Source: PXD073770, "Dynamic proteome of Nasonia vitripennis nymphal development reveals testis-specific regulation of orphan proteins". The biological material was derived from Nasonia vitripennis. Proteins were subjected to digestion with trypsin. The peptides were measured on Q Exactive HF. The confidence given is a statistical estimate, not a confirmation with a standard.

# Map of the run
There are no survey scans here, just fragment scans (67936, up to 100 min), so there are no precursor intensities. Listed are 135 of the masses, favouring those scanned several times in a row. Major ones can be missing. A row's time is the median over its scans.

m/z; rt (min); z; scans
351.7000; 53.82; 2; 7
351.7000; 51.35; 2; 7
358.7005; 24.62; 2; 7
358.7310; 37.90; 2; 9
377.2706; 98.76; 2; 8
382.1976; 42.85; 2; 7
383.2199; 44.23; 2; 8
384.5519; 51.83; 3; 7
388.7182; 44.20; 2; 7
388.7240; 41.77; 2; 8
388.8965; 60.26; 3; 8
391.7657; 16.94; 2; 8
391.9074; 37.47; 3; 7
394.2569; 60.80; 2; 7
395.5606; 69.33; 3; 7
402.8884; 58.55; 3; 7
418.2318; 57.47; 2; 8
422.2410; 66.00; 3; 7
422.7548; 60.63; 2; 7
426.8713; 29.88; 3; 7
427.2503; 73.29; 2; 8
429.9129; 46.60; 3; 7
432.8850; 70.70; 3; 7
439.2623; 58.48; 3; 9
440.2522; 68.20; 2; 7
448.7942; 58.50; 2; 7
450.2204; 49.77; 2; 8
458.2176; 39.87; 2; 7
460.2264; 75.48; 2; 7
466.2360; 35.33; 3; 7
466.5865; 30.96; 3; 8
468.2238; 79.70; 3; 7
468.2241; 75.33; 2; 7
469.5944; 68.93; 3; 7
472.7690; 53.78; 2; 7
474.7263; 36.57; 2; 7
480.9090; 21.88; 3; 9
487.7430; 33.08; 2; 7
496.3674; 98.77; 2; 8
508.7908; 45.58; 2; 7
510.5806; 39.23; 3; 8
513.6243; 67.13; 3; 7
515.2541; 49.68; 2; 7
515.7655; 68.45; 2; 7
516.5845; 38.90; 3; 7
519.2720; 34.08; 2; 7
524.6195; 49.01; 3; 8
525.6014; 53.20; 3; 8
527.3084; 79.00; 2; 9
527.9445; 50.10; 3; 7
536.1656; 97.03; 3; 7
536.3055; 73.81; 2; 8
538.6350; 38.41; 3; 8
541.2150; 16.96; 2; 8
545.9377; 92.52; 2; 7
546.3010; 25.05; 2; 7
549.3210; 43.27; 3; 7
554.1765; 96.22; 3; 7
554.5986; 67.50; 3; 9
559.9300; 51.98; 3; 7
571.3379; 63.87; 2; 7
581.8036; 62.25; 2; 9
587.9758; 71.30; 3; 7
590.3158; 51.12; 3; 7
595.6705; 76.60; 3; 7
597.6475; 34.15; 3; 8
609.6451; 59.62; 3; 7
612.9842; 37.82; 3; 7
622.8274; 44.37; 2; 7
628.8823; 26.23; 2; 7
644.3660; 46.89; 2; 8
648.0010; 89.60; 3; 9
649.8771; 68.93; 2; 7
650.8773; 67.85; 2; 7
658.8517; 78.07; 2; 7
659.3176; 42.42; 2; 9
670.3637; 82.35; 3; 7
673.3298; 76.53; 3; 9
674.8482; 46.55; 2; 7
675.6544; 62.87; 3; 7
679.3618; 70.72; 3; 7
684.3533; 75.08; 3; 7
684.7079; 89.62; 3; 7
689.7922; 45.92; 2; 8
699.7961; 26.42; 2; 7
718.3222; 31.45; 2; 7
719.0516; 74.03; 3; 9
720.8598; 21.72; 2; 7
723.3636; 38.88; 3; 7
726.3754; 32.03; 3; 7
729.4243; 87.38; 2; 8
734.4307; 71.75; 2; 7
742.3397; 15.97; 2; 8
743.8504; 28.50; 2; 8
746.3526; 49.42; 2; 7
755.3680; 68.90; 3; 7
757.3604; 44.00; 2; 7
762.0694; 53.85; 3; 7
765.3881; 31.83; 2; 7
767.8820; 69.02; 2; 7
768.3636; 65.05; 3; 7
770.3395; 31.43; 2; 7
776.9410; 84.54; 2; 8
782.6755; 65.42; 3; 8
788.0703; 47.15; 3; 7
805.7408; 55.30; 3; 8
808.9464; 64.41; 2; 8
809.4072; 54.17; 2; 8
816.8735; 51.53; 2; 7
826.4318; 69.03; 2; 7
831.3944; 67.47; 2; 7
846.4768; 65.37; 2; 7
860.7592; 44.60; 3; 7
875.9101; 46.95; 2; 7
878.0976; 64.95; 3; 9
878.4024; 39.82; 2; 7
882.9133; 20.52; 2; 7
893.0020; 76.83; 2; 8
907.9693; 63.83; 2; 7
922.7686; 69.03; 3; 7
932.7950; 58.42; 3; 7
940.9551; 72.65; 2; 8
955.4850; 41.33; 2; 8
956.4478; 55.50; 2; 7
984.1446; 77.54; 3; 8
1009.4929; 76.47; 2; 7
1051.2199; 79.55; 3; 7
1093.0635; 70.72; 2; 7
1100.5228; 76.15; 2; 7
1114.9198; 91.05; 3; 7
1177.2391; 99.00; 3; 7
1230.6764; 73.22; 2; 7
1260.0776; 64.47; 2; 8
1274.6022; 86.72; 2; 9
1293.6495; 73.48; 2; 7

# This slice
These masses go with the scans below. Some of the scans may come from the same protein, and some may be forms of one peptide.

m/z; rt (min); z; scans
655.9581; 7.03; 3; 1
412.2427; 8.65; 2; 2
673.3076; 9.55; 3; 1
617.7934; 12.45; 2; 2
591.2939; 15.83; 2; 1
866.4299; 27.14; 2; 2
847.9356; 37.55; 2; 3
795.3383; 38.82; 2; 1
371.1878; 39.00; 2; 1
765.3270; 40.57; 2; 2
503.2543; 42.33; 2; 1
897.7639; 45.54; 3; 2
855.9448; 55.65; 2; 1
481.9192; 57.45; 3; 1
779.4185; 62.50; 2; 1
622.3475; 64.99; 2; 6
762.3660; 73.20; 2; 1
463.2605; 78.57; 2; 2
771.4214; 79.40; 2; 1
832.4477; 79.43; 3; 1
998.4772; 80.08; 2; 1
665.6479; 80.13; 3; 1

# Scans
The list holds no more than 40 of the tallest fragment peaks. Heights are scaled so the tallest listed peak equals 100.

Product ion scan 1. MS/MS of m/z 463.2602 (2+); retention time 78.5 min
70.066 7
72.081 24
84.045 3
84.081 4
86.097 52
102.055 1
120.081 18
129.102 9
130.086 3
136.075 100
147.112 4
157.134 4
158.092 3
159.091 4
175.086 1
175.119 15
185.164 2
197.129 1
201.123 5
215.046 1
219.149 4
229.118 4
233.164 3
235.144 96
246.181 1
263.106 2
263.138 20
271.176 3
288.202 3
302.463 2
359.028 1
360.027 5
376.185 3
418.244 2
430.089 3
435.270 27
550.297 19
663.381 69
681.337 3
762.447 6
Annotation:
- y1, 175.119
- y2, 288.202
- y3, 435.270
- y4, 550.297
- y5, 663.381
- y6, 762.447
- b2, 263.138
- y1-17, 158.092
- y2-17, 271.176
- y3-17, 418.244
- a2, 235.144
- int. LD-28, 201.123
- int. LD, 229.118
- int. LDF, 376.185
- imm V, 72.081
- imm L/I, 86.097
- imm F, 120.081
- imm Y, 136.075
Candidates:
- YVLDFLR (high, 99%)
Protein: BTB domain-containing protein (100122525, A0A7M7IXL5)

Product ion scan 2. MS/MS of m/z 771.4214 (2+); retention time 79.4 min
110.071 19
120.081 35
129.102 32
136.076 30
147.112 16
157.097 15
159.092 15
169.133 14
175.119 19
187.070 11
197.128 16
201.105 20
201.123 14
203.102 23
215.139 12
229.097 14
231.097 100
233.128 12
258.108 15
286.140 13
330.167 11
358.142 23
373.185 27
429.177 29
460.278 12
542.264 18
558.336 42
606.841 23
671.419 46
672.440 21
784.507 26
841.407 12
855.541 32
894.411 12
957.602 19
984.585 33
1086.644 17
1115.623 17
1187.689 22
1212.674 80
Annotation:
- y1, 175.119
- y5, 558.336
- y6, 671.419
- y7, 784.507
- y8, 855.541
- y9, 984.585
- y10, 1115.623
- y11, 1212.674
- y11^2+, 606.841
- b2, 231.097
- b3, 330.167
- a2, 203.102
- int. GV-28, 129.102
- int. GV, 157.097
- int. VP-28, 169.133
- int. VP, 197.128
- int. PME, 358.142
- int. PMEA, 429.177
- int. PMEAI, 542.264
Candidates:
- TEVPMEAIIGVQVR (high, 99%)
Protein: Diacylglycerol kinase (A0A7M7Q4H7)

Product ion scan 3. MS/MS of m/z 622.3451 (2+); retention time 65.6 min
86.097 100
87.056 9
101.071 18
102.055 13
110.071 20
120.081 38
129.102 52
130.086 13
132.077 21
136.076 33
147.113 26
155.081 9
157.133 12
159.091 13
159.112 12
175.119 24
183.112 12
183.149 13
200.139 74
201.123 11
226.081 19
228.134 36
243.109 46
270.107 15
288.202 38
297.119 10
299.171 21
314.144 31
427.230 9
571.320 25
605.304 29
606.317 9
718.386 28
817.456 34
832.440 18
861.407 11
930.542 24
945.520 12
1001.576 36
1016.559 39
Annotation:
- y1, 175.119
- y5, 605.304
- y6, 718.386
- y7, 817.456
- y8, 930.542
- y9, 1001.576
- b2, 243.109
- b3, 314.144
- b4, 427.230
- b2-17, 226.081
- b3-17, 297.119
- a1, 87.056
- imm L/I, 86.097
- imm Q, 101.071
- imm E, 102.055
- imm F, 120.081
Candidates:
- NQALVLPEGFR (high, 99%)
Protein: BTB domain-containing protein (100122525, A0A7M7IXL5)
Probable co-eluting peptide: NIALLQESLDK/2 at m/z 622.35, with y1 147.113, b2 228.134, b3 299.171, y7 832.440, y8 945.520, y9 1016.559

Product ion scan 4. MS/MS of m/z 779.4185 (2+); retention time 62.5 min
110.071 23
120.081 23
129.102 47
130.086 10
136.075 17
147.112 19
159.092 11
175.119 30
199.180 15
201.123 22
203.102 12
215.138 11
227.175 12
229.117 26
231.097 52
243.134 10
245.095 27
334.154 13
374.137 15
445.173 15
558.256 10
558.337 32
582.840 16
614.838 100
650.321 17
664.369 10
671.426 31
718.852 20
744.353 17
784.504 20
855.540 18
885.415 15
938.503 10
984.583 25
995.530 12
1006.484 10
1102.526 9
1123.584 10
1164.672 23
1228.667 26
Relative to scan 2, this peptide measures about 15.99 Da heavier. Recurring here: scan 2's b2, y1, y5, y6, y7, y8 and y9. Shifted by that mass, divided by the ion's charge: that scan's y11 to 1228.667, y11^2+ to 614.838.
Annotation:
- y1, 175.119
- y5, 558.337
- y6, 671.426
- y7, 784.504
- y8, 855.540
- y9, 984.583
- y11, 1228.667
- y11^2+, 614.838
- y12^2+, 664.369
- b2, 231.097
- y11-64, 1164.672
- y11-64^2+, 582.840
- a2, 203.102
- int. II-28, 199.180
- int. EV-28, 201.123
- int. II, 227.175
- int. EV, 229.117
- int. PM(+15.99), 245.095
- int. PM(+15.99)E, 374.137
- int. PM(+15.99)EA, 445.173
- int. PM(+15.99)EAI, 558.256
Candidates:
- TEVPM(+15.99)EAIIGVQVR (high, 99%)
Protein: Diacylglycerol kinase (A0A7M7Q4H7)

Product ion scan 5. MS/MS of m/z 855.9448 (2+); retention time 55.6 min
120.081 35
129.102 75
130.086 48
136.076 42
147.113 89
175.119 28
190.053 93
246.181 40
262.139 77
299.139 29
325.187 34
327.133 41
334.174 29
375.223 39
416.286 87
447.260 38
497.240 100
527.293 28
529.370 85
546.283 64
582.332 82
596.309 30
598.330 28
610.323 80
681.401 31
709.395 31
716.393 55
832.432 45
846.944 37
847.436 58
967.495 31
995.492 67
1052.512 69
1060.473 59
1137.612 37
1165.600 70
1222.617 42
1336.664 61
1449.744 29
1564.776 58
Annotation:
- y1, 147.113
- y2, 262.139
- y3, 375.223
- y5, 546.283
- y7, 716.393
- b4, 527.293
- b5, 598.330
- b7, 832.432
- b8, 995.492
- b9, 1052.512
- b10, 1165.600
- b11, 1222.617
- b12, 1336.664
- b13, 1449.744
- b14, 1564.776
- y1-18, 129.102
- y1-17, 130.086
- a8, 967.495
- precursor-18^2+, 846.944
- precursor-17^2+, 847.436
- int. YGL, 334.174
- imm F, 120.081
- imm Y, 136.076
Candidates:
- LRQEASFYGLGNLDK (high, 99%)
Protein: BTB domain-containing protein (100122525, A0A7M7IXL5)

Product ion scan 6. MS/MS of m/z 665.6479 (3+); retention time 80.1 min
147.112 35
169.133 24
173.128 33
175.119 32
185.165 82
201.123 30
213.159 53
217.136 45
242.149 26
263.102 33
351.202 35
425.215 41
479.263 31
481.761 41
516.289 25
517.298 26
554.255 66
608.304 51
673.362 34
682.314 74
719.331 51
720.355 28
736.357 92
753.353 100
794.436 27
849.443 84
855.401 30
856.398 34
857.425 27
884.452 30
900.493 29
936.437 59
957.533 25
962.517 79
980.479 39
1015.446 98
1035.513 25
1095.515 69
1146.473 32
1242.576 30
Annotation:
- y1, 147.112
- y3, 351.202
- y4, 479.263
- y5, 608.304
- y6, 736.357
- y7, 849.443
- y8, 980.479
- y9, 1095.515
- y10, 1242.576
- b4, 425.215
- b5, 554.255
- b6, 682.314
- b7, 753.353
- b9, 1015.446
- b10, 1146.473
- y6-17, 719.331
- int. SI-28, 173.128
- int. SI, 201.123
- int. LQ, 242.149
- int. FD, 263.102
Candidates:
- HSSIEQAFDMLQEQGFK (high, 99%)
Protein: BTB domain-containing protein (100122525, A0A7M7IXL5)

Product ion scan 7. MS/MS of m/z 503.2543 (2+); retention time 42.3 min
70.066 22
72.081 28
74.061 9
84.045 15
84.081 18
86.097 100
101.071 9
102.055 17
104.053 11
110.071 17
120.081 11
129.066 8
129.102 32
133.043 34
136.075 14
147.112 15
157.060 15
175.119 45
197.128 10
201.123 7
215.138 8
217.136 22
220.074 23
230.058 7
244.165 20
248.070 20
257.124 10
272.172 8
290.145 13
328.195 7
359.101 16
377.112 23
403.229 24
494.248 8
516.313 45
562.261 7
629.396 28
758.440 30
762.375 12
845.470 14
Annotation:
- y1, 175.119
- y2, 290.145
- y3, 403.229
- y4, 516.313
- y5, 629.396
- y6, 758.440
- y7, 845.470
- b2, 248.070
- b3, 377.112
- b2-18, 230.058
- b3-18, 359.101
- a1, 133.043
- a2, 220.074
- precursor-18^2+, 494.248
- imm E-18, 84.045
- imm L/I, 86.097
- imm E, 102.055
Candidates:
- C(+57.02)SEILLDR (high, 99%)
Protein: Diacylglycerol kinase (A0A7M7Q4H7)

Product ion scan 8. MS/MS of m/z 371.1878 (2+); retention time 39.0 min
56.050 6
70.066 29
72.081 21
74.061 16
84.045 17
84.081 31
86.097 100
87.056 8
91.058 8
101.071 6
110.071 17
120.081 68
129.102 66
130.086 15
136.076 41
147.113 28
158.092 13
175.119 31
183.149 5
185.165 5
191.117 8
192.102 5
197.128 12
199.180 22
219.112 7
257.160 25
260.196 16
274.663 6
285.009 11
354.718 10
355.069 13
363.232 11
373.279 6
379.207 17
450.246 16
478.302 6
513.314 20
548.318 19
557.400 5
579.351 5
Annotation:
- y1, 175.119
- y3, 379.207
- y4, 450.246
- y1-17, 158.092
- imm F, 120.081
Candidates:
- GSFAFGR (fairly high, 90%)
Protein: BTB domain-containing protein (100122525, A0A7M7IXL5)

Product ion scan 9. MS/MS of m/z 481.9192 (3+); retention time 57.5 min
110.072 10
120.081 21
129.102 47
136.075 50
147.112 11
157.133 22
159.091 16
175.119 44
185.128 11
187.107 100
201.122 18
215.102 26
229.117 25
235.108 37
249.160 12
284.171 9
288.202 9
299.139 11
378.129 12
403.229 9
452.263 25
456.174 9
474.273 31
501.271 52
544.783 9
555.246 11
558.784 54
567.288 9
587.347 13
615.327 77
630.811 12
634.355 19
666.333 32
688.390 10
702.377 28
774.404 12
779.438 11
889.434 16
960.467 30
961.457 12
Annotation:
- y1, 175.119
- y3, 403.229
- y8^2+, 501.271
- y9^2+, 558.784
- y10^2+, 615.327
- b2, 215.102
- a2, 187.107
Candidates:
- DVIDAEEIRLDR (fairly high, 90%)
Protein: Diacylglycerol kinase (A0A7M7Q4H7)

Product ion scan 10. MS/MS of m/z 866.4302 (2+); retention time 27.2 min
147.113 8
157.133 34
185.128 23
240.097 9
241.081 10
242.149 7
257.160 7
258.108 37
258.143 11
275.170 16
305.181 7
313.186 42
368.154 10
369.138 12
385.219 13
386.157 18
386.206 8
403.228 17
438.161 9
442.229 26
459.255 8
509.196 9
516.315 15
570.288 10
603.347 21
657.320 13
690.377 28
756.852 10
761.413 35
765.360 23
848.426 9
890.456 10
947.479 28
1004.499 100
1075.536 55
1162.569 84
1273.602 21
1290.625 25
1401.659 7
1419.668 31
Annotation:
- y1, 147.113
- y2, 275.170
- y3, 403.228
- y4, 516.315
- y5, 603.347
- y6, 690.377
- y7, 761.413
- y8, 890.456
- y9, 947.479
- y10, 1004.499
- y11, 1075.536
- y12, 1162.569
- y13, 1290.625
- y14, 1419.668
- b2, 185.128
- b3, 313.186
- b4, 442.229
- b5, 570.288
- b6, 657.320
- y2-18, 257.160
- y2-17, 258.143
- y3-18, 385.219
- y3-17, 386.206
- y13-17, 1273.602
- y14-18, 1401.659
- y15-18^2+, 765.360
- a2, 157.133
- int. QE-18, 240.097
- int. IQ, 242.149
- int. QE, 258.108
Candidates:
- AIQEQSAGGEASSLQQK (high, 99%)
Protein: BTB domain-containing protein (100122525, A0A7M7IXL5)

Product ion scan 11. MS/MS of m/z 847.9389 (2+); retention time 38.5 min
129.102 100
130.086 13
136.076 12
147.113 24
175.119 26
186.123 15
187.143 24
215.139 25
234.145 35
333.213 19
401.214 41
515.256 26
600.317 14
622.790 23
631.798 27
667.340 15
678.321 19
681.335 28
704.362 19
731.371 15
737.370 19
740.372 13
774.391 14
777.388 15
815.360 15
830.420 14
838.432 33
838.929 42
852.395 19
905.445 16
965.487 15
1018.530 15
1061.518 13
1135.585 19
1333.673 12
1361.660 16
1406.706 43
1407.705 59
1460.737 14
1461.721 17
Annotation: no assignments
Candidates: not identified

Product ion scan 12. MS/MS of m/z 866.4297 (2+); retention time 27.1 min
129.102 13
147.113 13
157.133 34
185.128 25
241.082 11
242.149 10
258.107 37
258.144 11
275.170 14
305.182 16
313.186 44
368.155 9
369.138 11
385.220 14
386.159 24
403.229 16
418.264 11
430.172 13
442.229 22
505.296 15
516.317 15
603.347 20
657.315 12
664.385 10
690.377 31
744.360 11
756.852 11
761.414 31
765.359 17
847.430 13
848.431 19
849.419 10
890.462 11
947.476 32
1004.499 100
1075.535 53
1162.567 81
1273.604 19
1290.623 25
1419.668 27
The same precursor as scan 10 and at about the same time. The peaks in common include that scan's y7, y8, y9, y10, y11, y12, y13 and y14.
Annotation:
- y1, 147.113
- y2, 275.170
- y3, 403.229
- y4, 516.317
- y5, 603.347
- y6, 690.377
- y7, 761.414
- y8, 890.462
- y9, 947.476
- y10, 1004.499
- y11, 1075.535
- y12, 1162.567
- y13, 1290.623
- y14, 1419.668
- b2, 185.128
- b3, 313.186
- b4, 442.229
- b6, 657.315
- y1-18, 129.102
- y2-17, 258.144
- y3-18, 385.220
- y13-17, 1273.604
- y15-18^2+, 765.359
- a2, 157.133
- int. IQ, 242.149
- int. QE, 258.107
Candidates:
- AIQEQSAGGEASSLQQK (high, 99%)
Protein: BTB domain-containing protein (100122525, A0A7M7IXL5)

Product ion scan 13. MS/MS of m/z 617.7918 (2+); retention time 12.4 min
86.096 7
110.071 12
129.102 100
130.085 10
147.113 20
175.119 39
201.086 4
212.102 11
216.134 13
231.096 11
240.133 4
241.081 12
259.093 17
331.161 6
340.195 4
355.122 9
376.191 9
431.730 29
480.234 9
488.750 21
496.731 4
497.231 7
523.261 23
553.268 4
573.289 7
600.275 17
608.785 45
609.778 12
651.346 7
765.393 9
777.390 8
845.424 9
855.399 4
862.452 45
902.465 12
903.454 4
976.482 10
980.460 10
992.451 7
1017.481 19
Annotation:
- y1, 175.119
- y3, 376.191
- y4, 523.261
- y5, 651.346
- y6, 765.393
- y7, 862.452
- y7^2+, 431.730
- y8, 976.482
- y8^2+, 488.750
- y9^2+, 553.268
- b2, 259.093
- y7-17, 845.424
- y8-17^2+, 480.234
- b2-18, 241.081
- b3-18, 355.122
- a2, 231.096
- precursor-18^2+, 608.785
- int. NP, 212.102
- int. PNK, 340.195
Candidates:
- EENPNKFNSR (high, 99%)
Protein: Diacylglycerol kinase (A0A7M7Q4H7)

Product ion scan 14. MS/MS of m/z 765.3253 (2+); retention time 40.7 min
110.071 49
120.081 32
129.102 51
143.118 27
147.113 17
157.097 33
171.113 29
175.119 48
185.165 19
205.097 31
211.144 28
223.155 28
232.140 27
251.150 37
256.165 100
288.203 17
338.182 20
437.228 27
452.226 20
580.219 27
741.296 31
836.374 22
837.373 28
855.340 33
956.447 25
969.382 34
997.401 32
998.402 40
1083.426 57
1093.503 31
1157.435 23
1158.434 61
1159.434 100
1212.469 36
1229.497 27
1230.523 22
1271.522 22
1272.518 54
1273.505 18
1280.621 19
Annotation:
- y1, 175.119
- y2, 338.182
- y3, 452.226
- y5, 741.296
- y6, 855.340
- y7, 969.382
- y8, 1083.426
- y9, 1212.469
- b2, 205.097
- imm F, 120.081
Candidates:
- FGLENNNC(+57.02)ENYR (high, 99%)
Protein: Diacylglycerol kinase (A0A7M7Q4H7)

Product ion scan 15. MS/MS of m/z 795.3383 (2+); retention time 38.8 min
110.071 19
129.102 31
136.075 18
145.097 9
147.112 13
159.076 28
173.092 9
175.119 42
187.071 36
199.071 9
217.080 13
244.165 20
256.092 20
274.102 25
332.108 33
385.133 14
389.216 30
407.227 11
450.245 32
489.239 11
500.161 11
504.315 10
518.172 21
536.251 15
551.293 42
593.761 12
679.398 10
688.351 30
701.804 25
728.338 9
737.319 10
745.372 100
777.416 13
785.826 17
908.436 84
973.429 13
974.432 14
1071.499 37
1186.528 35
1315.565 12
Annotation: no assignments
Candidates: unknown

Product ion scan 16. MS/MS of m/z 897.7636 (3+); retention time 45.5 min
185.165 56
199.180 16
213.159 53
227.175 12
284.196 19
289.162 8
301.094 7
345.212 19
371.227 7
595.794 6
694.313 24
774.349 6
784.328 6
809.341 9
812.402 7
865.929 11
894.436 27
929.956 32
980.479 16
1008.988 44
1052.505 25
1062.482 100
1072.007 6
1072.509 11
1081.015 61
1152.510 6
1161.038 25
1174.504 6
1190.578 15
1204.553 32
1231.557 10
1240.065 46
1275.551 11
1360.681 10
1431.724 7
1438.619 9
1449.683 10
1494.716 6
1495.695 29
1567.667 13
Annotation:
- y2, 289.162
- y5, 694.313
- y6, 809.341
- y9, 1062.482
- y10, 1190.578
- y10^2+, 595.794
- y12, 1360.681
- y13, 1431.724
- y16^2+, 865.929
- y17^2+, 894.436
- y18^2+, 929.956
- y19^2+, 980.479
- y20^2+, 1008.988
- y21^2+, 1052.505
- y22^2+, 1081.015
- y23^2+, 1161.038
- y24^2+, 1204.553
- y25^2+, 1240.065
- b2, 213.159
- b3, 284.196
- b4, 371.227
- y22-18^2+, 1072.007
- y22-17^2+, 1072.509
- y23-17^2+, 1152.510
- y25-17^2+, 1231.557
- a2, 185.165
Candidates:
- LVASC(+57.02)GSGTAGGNQAGLKPGVDFEENR (high, 99%)
Protein: BTB domain-containing protein (100122525, A0A7M7IXL5)

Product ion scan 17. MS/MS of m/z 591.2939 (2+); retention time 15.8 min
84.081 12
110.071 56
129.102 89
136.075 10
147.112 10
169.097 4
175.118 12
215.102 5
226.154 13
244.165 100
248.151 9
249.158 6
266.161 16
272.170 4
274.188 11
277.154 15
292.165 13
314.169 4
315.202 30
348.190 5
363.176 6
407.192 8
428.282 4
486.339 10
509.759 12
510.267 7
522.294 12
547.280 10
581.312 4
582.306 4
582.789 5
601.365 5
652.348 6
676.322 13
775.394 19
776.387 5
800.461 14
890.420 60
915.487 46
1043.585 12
Annotation:
- y1, 175.118
- y2, 274.188
- y5, 547.280
- y6, 676.322
- y7, 775.394
- y8, 890.420
- y9^2+, 509.759
- b2, 292.165
- b3, 407.192
- imm K-17, 84.081
- imm Y, 136.075
Candidates:
- YKDVESGEVR (high, 99%)
Protein: Diacylglycerol kinase (A0A7M7Q4H7)
Probable co-eluting peptide: HKDAQDVIVR/2 at m/z 590.83, with b2 266.161, y4 486.339, y5 601.365, y7 800.461, y8 915.487, y9 1043.585

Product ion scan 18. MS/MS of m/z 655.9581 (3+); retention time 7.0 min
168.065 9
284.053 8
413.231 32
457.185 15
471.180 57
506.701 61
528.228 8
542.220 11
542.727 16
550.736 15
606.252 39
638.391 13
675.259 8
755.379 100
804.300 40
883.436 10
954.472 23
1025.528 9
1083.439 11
Annotation:
- y3, 413.231
- y7, 755.379
- y8, 883.436
- y9, 954.472
- y10, 1025.528
- b5, 675.259
- b6, 804.300
- b7^2+, 471.180
- b8^2+, 506.701
- b9, 1083.439
- b9^2+, 542.220
- b10^2+, 606.252
Candidates:
- C(+57.02)RDNEEHAAQPSTGTHR (fairly high, 90%)
Protein: Diacylglycerol kinase (A0A7M7Q4H7)

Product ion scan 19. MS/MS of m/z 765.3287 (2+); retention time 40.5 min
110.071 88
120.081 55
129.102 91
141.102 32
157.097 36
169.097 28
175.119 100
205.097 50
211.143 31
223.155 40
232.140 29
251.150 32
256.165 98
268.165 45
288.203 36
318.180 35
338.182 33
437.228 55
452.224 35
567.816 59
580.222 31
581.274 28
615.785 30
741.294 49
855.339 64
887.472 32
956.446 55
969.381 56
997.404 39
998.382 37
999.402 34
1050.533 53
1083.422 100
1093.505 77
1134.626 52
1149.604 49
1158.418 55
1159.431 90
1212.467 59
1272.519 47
The same precursor as scan 14 and at about the same time. The peaks in common include that scan's y1, y2, y3, y5, y6, y7, y8 and y9.
Annotation:
- y1, 175.119
- y2, 338.182
- y3, 452.224
- y5, 741.294
- y6, 855.339
- y7, 969.381
- y8, 1083.422
- y9, 1212.467
- b2, 205.097
- b3, 318.180
- imm F, 120.081
Candidates:
- FGLENNNC(+57.02)ENYR (high, 99%)
Protein: Diacylglycerol kinase (A0A7M7Q4H7)

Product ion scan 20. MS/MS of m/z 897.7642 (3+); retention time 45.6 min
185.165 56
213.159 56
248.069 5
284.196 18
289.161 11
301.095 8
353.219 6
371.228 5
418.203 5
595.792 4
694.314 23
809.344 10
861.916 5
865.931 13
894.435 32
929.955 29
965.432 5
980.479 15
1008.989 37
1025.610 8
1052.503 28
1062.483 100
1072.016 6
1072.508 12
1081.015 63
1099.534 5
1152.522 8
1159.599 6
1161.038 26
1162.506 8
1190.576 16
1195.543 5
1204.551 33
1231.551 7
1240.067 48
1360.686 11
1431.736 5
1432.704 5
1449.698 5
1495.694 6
Same precursor as scan 16 and at about the same time. Shared peaks include that scan's y18^2+, y19^2+, y20^2+, y21^2+, y22^2+, y23^2+, y24^2+ and y25^2+.
Annotation:
- y2, 289.161
- y3, 418.203
- y5, 694.314
- y6, 809.344
- y8, 965.432
- y9, 1062.483
- y10, 1190.576
- y10^2+, 595.792
- y12, 1360.686
- y16^2+, 865.931
- y17^2+, 894.435
- y18^2+, 929.955
- y19^2+, 980.479
- y20^2+, 1008.989
- y21^2+, 1052.503
- y22^2+, 1081.015
- y23^2+, 1161.038
- y24^2+, 1204.551
- y25^2+, 1240.067
- b2, 213.159
- b3, 284.196
- b4, 371.228
- y22-18^2+, 1072.016
- y22-17^2+, 1072.508
- y23-17^2+, 1152.522
- y24-18^2+, 1195.543
- y25-17^2+, 1231.551
- b4-18, 353.219
- a2, 185.165
- int. SC(+57.02), 248.069
Candidates:
- LVASC(+57.02)GSGTAGGNQAGLKPGVDFEENR (high, 99%)
Protein: BTB domain-containing protein (100122525, A0A7M7IXL5)

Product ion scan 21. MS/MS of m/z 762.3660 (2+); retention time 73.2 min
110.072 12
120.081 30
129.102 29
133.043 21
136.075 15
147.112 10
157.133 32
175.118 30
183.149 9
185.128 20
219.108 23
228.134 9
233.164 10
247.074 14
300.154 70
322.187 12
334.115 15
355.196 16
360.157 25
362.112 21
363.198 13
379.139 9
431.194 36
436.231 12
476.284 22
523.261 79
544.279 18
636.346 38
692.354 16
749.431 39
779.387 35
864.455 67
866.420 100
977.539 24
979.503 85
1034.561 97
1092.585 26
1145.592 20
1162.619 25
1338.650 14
Annotation:
- y1, 175.118
- y2, 322.187
- y3, 436.231
- y4, 523.261
- y5, 636.346
- y6, 749.431
- y7, 864.455
- y8, 977.539
- y9, 1034.561
- y10, 1162.619
- b4, 362.112
- y10-17, 1145.592
- a4, 334.115
- imm F, 120.081
- imm C(cam), 133.043
Candidates:
- SGGC(+57.02)QGLDLISNFR (high, 99%)
Protein: Diacylglycerol kinase (A0A7M7Q4H7)
Probable co-eluting peptide: AIDMLLSSTDISTR/2 at m/z 761.89, with b2 185.128, b3 300.154, y3 363.198, b4 431.194, y4 476.284, b5 544.279, y6 692.354, y7 779.387, y8 866.420, y9 979.503, y10 1092.585, y12 1338.650

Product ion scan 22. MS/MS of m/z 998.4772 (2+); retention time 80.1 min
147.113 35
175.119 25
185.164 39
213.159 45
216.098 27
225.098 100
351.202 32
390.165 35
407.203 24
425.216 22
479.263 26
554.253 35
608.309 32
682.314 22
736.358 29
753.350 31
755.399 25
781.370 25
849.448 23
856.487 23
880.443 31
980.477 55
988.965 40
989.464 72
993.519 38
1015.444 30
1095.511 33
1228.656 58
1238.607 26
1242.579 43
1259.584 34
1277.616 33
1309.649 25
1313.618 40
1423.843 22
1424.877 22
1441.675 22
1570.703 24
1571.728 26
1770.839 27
Annotation:
- y1, 147.113
- y3, 351.202
- y4, 479.263
- y5, 608.309
- y6, 736.358
- y7, 849.448
- y8, 980.477
- y9, 1095.511
- y10, 1242.579
- y11, 1313.618
- y12, 1441.675
- y13, 1570.703
- y15, 1770.839
- b2, 225.098
- b4, 425.216
- b5, 554.253
- b6, 682.314
- b7, 753.350
- b9, 1015.444
- b11, 1259.584
- b4-18, 407.203
- precursor-18^2+, 988.965
- precursor-17^2+, 989.464
Candidates:
- HSSIEQAFDMLQEQGFK picked at isotope +1 (high, 99%)
Protein: BTB domain-containing protein (100122525, A0A7M7IXL5)

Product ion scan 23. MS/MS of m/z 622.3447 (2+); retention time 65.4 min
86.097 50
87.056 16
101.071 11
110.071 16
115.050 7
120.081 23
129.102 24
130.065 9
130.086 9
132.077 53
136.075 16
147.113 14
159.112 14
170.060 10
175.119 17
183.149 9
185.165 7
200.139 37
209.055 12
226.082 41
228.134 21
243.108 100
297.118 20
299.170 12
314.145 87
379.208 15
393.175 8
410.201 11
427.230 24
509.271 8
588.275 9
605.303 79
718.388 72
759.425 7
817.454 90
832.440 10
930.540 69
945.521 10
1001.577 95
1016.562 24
The same precursor as scan 3 and at about the same time. Recurring here: scan 3's b3, b4, y1, y5, y6, y7, y8 and y9.
Annotation:
- y1, 175.119
- y3, 379.208
- y5, 605.303
- y6, 718.388
- y7, 817.454
- y8, 930.540
- y9, 1001.577
- b2, 243.108
- b3, 314.145
- b4, 427.230
- y5-17, 588.275
- b2-17, 226.082
- b3-17, 297.118
- b4-17, 410.201
- b5-17, 509.271
- a1, 87.056
- imm L/I, 86.097
- imm Q, 101.071
- imm F, 120.081
Candidates:
- NQALVLPEGFR (high, 99%)
Protein: BTB domain-containing protein (100122525, A0A7M7IXL5)
Probable co-eluting peptide: NIALLQESLDK/2 at m/z 622.35, with y1 147.113, b2 228.134, b3 299.170, y7 832.440, y8 945.521, y9 1016.562

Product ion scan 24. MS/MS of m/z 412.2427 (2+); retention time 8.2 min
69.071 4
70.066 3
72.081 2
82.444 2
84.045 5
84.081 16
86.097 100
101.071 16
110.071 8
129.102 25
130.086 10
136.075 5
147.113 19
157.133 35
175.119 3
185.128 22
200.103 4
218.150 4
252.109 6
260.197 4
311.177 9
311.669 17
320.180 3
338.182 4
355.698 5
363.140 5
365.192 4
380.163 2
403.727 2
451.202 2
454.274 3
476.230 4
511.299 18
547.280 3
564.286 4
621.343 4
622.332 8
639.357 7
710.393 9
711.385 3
Annotation:
- y1, 147.113
- y2, 260.197
- y4, 454.274
- y5, 511.299
- y6, 639.357
- y6^2+, 320.180
- y7, 710.393
- y7^2+, 355.698
- b2, 185.128
- b6, 564.286
- y1-18, 129.102
- y1-17, 130.086
- y6-17, 622.332
- y6-17^2+, 311.669
- a2, 157.133
- precursor-17^2+, 403.727
- int. AQ, 200.103
- int. GGH, 252.109
- int. GGHI, 365.192
- imm Q-17, 84.045
- imm K-17, 84.081
- imm L/I, 86.097
- imm Q, 101.071
- imm H, 110.071
Candidates:
- IAQGGHIK (high, 99%)
Protein: Diacylglycerol kinase (A0A7M7Q4H7)

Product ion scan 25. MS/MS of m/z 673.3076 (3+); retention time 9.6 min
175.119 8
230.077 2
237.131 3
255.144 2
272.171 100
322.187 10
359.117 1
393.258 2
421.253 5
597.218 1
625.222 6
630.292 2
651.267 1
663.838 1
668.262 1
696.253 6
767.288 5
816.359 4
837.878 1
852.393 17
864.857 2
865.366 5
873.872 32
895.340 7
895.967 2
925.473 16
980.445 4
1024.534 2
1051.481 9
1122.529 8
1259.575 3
Annotation:
- y1, 175.119
- y2, 272.171
- b2, 230.077
- b3, 359.117
- b5, 625.222
- b6, 696.253
- b7, 767.288
- b8, 895.340
- b15^2+, 816.359
- b16^2+, 873.872
- y2-17, 255.144
- b16-18^2+, 864.857
- b16-17^2+, 865.366
- a6, 668.262
Candidates:
- DNEEHAAQPSTGTHRDPR (high, 99%)
Protein: Diacylglycerol kinase (A0A7M7Q4H7)
Probable co-eluting peptide: LAHVPATHEDKK/2 at m/z 673.36, with b3 322.187, b4 421.253, y8 925.473, y9 1024.534

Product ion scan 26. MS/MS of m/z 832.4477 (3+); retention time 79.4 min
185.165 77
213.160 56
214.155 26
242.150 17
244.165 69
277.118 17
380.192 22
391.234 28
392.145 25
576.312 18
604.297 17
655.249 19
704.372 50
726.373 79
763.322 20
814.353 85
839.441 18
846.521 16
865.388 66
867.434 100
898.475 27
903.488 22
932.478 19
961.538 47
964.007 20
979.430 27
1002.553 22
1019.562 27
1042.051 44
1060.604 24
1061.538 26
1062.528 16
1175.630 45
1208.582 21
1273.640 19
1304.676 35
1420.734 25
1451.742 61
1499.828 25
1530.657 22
Annotation:
- y9, 898.475
- y10, 1061.538
- y17^2+, 964.007
- y19^2+, 1042.051
- b11-17, 1175.630
- b12-17, 1304.676
- b15-17^2+, 839.441
- b16-18^2+, 903.488
Candidates:
- EGLLGVQEPLRELYPEQGALGAR (low, 60%)
Protein: PID domain-containing protein (A0A7M7IQQ7), if the peptide is right

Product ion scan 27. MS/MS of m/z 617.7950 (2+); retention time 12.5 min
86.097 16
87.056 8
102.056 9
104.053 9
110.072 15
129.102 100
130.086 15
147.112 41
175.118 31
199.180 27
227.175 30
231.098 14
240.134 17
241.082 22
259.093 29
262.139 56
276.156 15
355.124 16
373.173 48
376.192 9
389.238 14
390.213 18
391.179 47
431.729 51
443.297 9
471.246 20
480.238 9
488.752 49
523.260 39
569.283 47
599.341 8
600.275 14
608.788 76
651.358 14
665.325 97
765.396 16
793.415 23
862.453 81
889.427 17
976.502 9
Same precursor as scan 13 and at about the same time. Shared peaks include that scan's y3, y4, y5, y6, y7, y7^2+, y8 and y8^2+.
Annotation:
- y1, 175.118
- y3, 376.192
- y4, 523.260
- y5, 651.358
- y6, 765.396
- y7, 862.453
- y7^2+, 431.729
- y8, 976.502
- y8^2+, 488.752
- b2, 259.093
- y8-17^2+, 480.238
- b2-18, 241.082
- b3-18, 355.124
- a1, 102.056
- a2, 231.098
- precursor-18^2+, 608.788
- int. NKF, 390.213
- imm N, 87.056
Candidates:
- EENPNKFNSR (high, 99%)
Protein: Diacylglycerol kinase (A0A7M7Q4H7)

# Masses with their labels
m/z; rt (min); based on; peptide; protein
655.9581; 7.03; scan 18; C(+57.02)RDNEEHAAQPSTGTHR; Diacylglycerol kinase (A0A7M7Q4H7)
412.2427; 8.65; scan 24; IAQGGHIK; Diacylglycerol kinase (A0A7M7Q4H7)
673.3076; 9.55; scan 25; DNEEHAAQPSTGTHRDPR; Diacylglycerol kinase (A0A7M7Q4H7)
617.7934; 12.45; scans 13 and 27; EENPNKFNSR; Diacylglycerol kinase (A0A7M7Q4H7)
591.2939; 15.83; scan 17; YKDVESGEVR; Diacylglycerol kinase (A0A7M7Q4H7)
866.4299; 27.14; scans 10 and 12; AIQEQSAGGEASSLQQK; BTB domain-containing protein (A0A7M7IXL5)
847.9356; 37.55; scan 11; unknown; -
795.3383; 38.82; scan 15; unknown; -
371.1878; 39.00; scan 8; GSFAFGR; BTB domain-containing protein (A0A7M7IXL5)
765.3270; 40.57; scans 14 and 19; FGLENNNC(+57.02)ENYR; Diacylglycerol kinase (A0A7M7Q4H7)
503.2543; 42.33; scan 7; C(+57.02)SEILLDR; Diacylglycerol kinase (A0A7M7Q4H7)
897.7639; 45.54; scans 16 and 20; LVASC(+57.02)GSGTAGGNQAGLKPGVDFEENR; BTB domain-containing protein (A0A7M7IXL5)
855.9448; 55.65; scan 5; LRQEASFYGLGNLDK; BTB domain-containing protein (A0A7M7IXL5)
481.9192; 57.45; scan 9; DVIDAEEIRLDR; Diacylglycerol kinase (A0A7M7Q4H7)
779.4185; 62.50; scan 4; TEVPM(+15.99)EAIIGVQVR; Diacylglycerol kinase (A0A7M7Q4H7)
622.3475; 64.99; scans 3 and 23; NQALVLPEGFR; BTB domain-containing protein (A0A7M7IXL5)
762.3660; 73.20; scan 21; SGGC(+57.02)QGLDLISNFR; Diacylglycerol kinase (A0A7M7Q4H7)
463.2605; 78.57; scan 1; YVLDFLR; BTB domain-containing protein (A0A7M7IXL5)
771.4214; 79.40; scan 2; TEVPMEAIIGVQVR; Diacylglycerol kinase (A0A7M7Q4H7)
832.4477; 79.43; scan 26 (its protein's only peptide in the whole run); EGLLGVQEPLRELYPEQGALGAR (uncertain); PID domain-containing protein (A0A7M7IQQ7), if the peptide is right (rests on one peptide)
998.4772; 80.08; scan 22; HSSIEQAFDMLQEQGFK picked at isotope +1; BTB domain-containing protein (A0A7M7IXL5)
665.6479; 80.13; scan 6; HSSIEQAFDMLQEQGFK; BTB domain-containing protein (A0A7M7IXL5)

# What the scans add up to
- Scans 1, 3, 5, 6, 8, 10, 12, 16, 20, 22 and 23: 7 peptides of BTB domain-containing protein (100122525, A0A7M7IXL5). These scans cover residues 63-80, 85-116, 126-132 and 185-228 of its 240 residues.
- Scans 2, 4, 7, 9, 13, 14, 17, 18, 19, 21, 24, 25 and 27: 10 peptides of Diacylglycerol kinase (A0A7M7Q4H7). These scans cover residues 244-257, 331-350, 446-455, 489-508, 653-666, 760-771, 830-839 and 941-948 of its 1010 residues.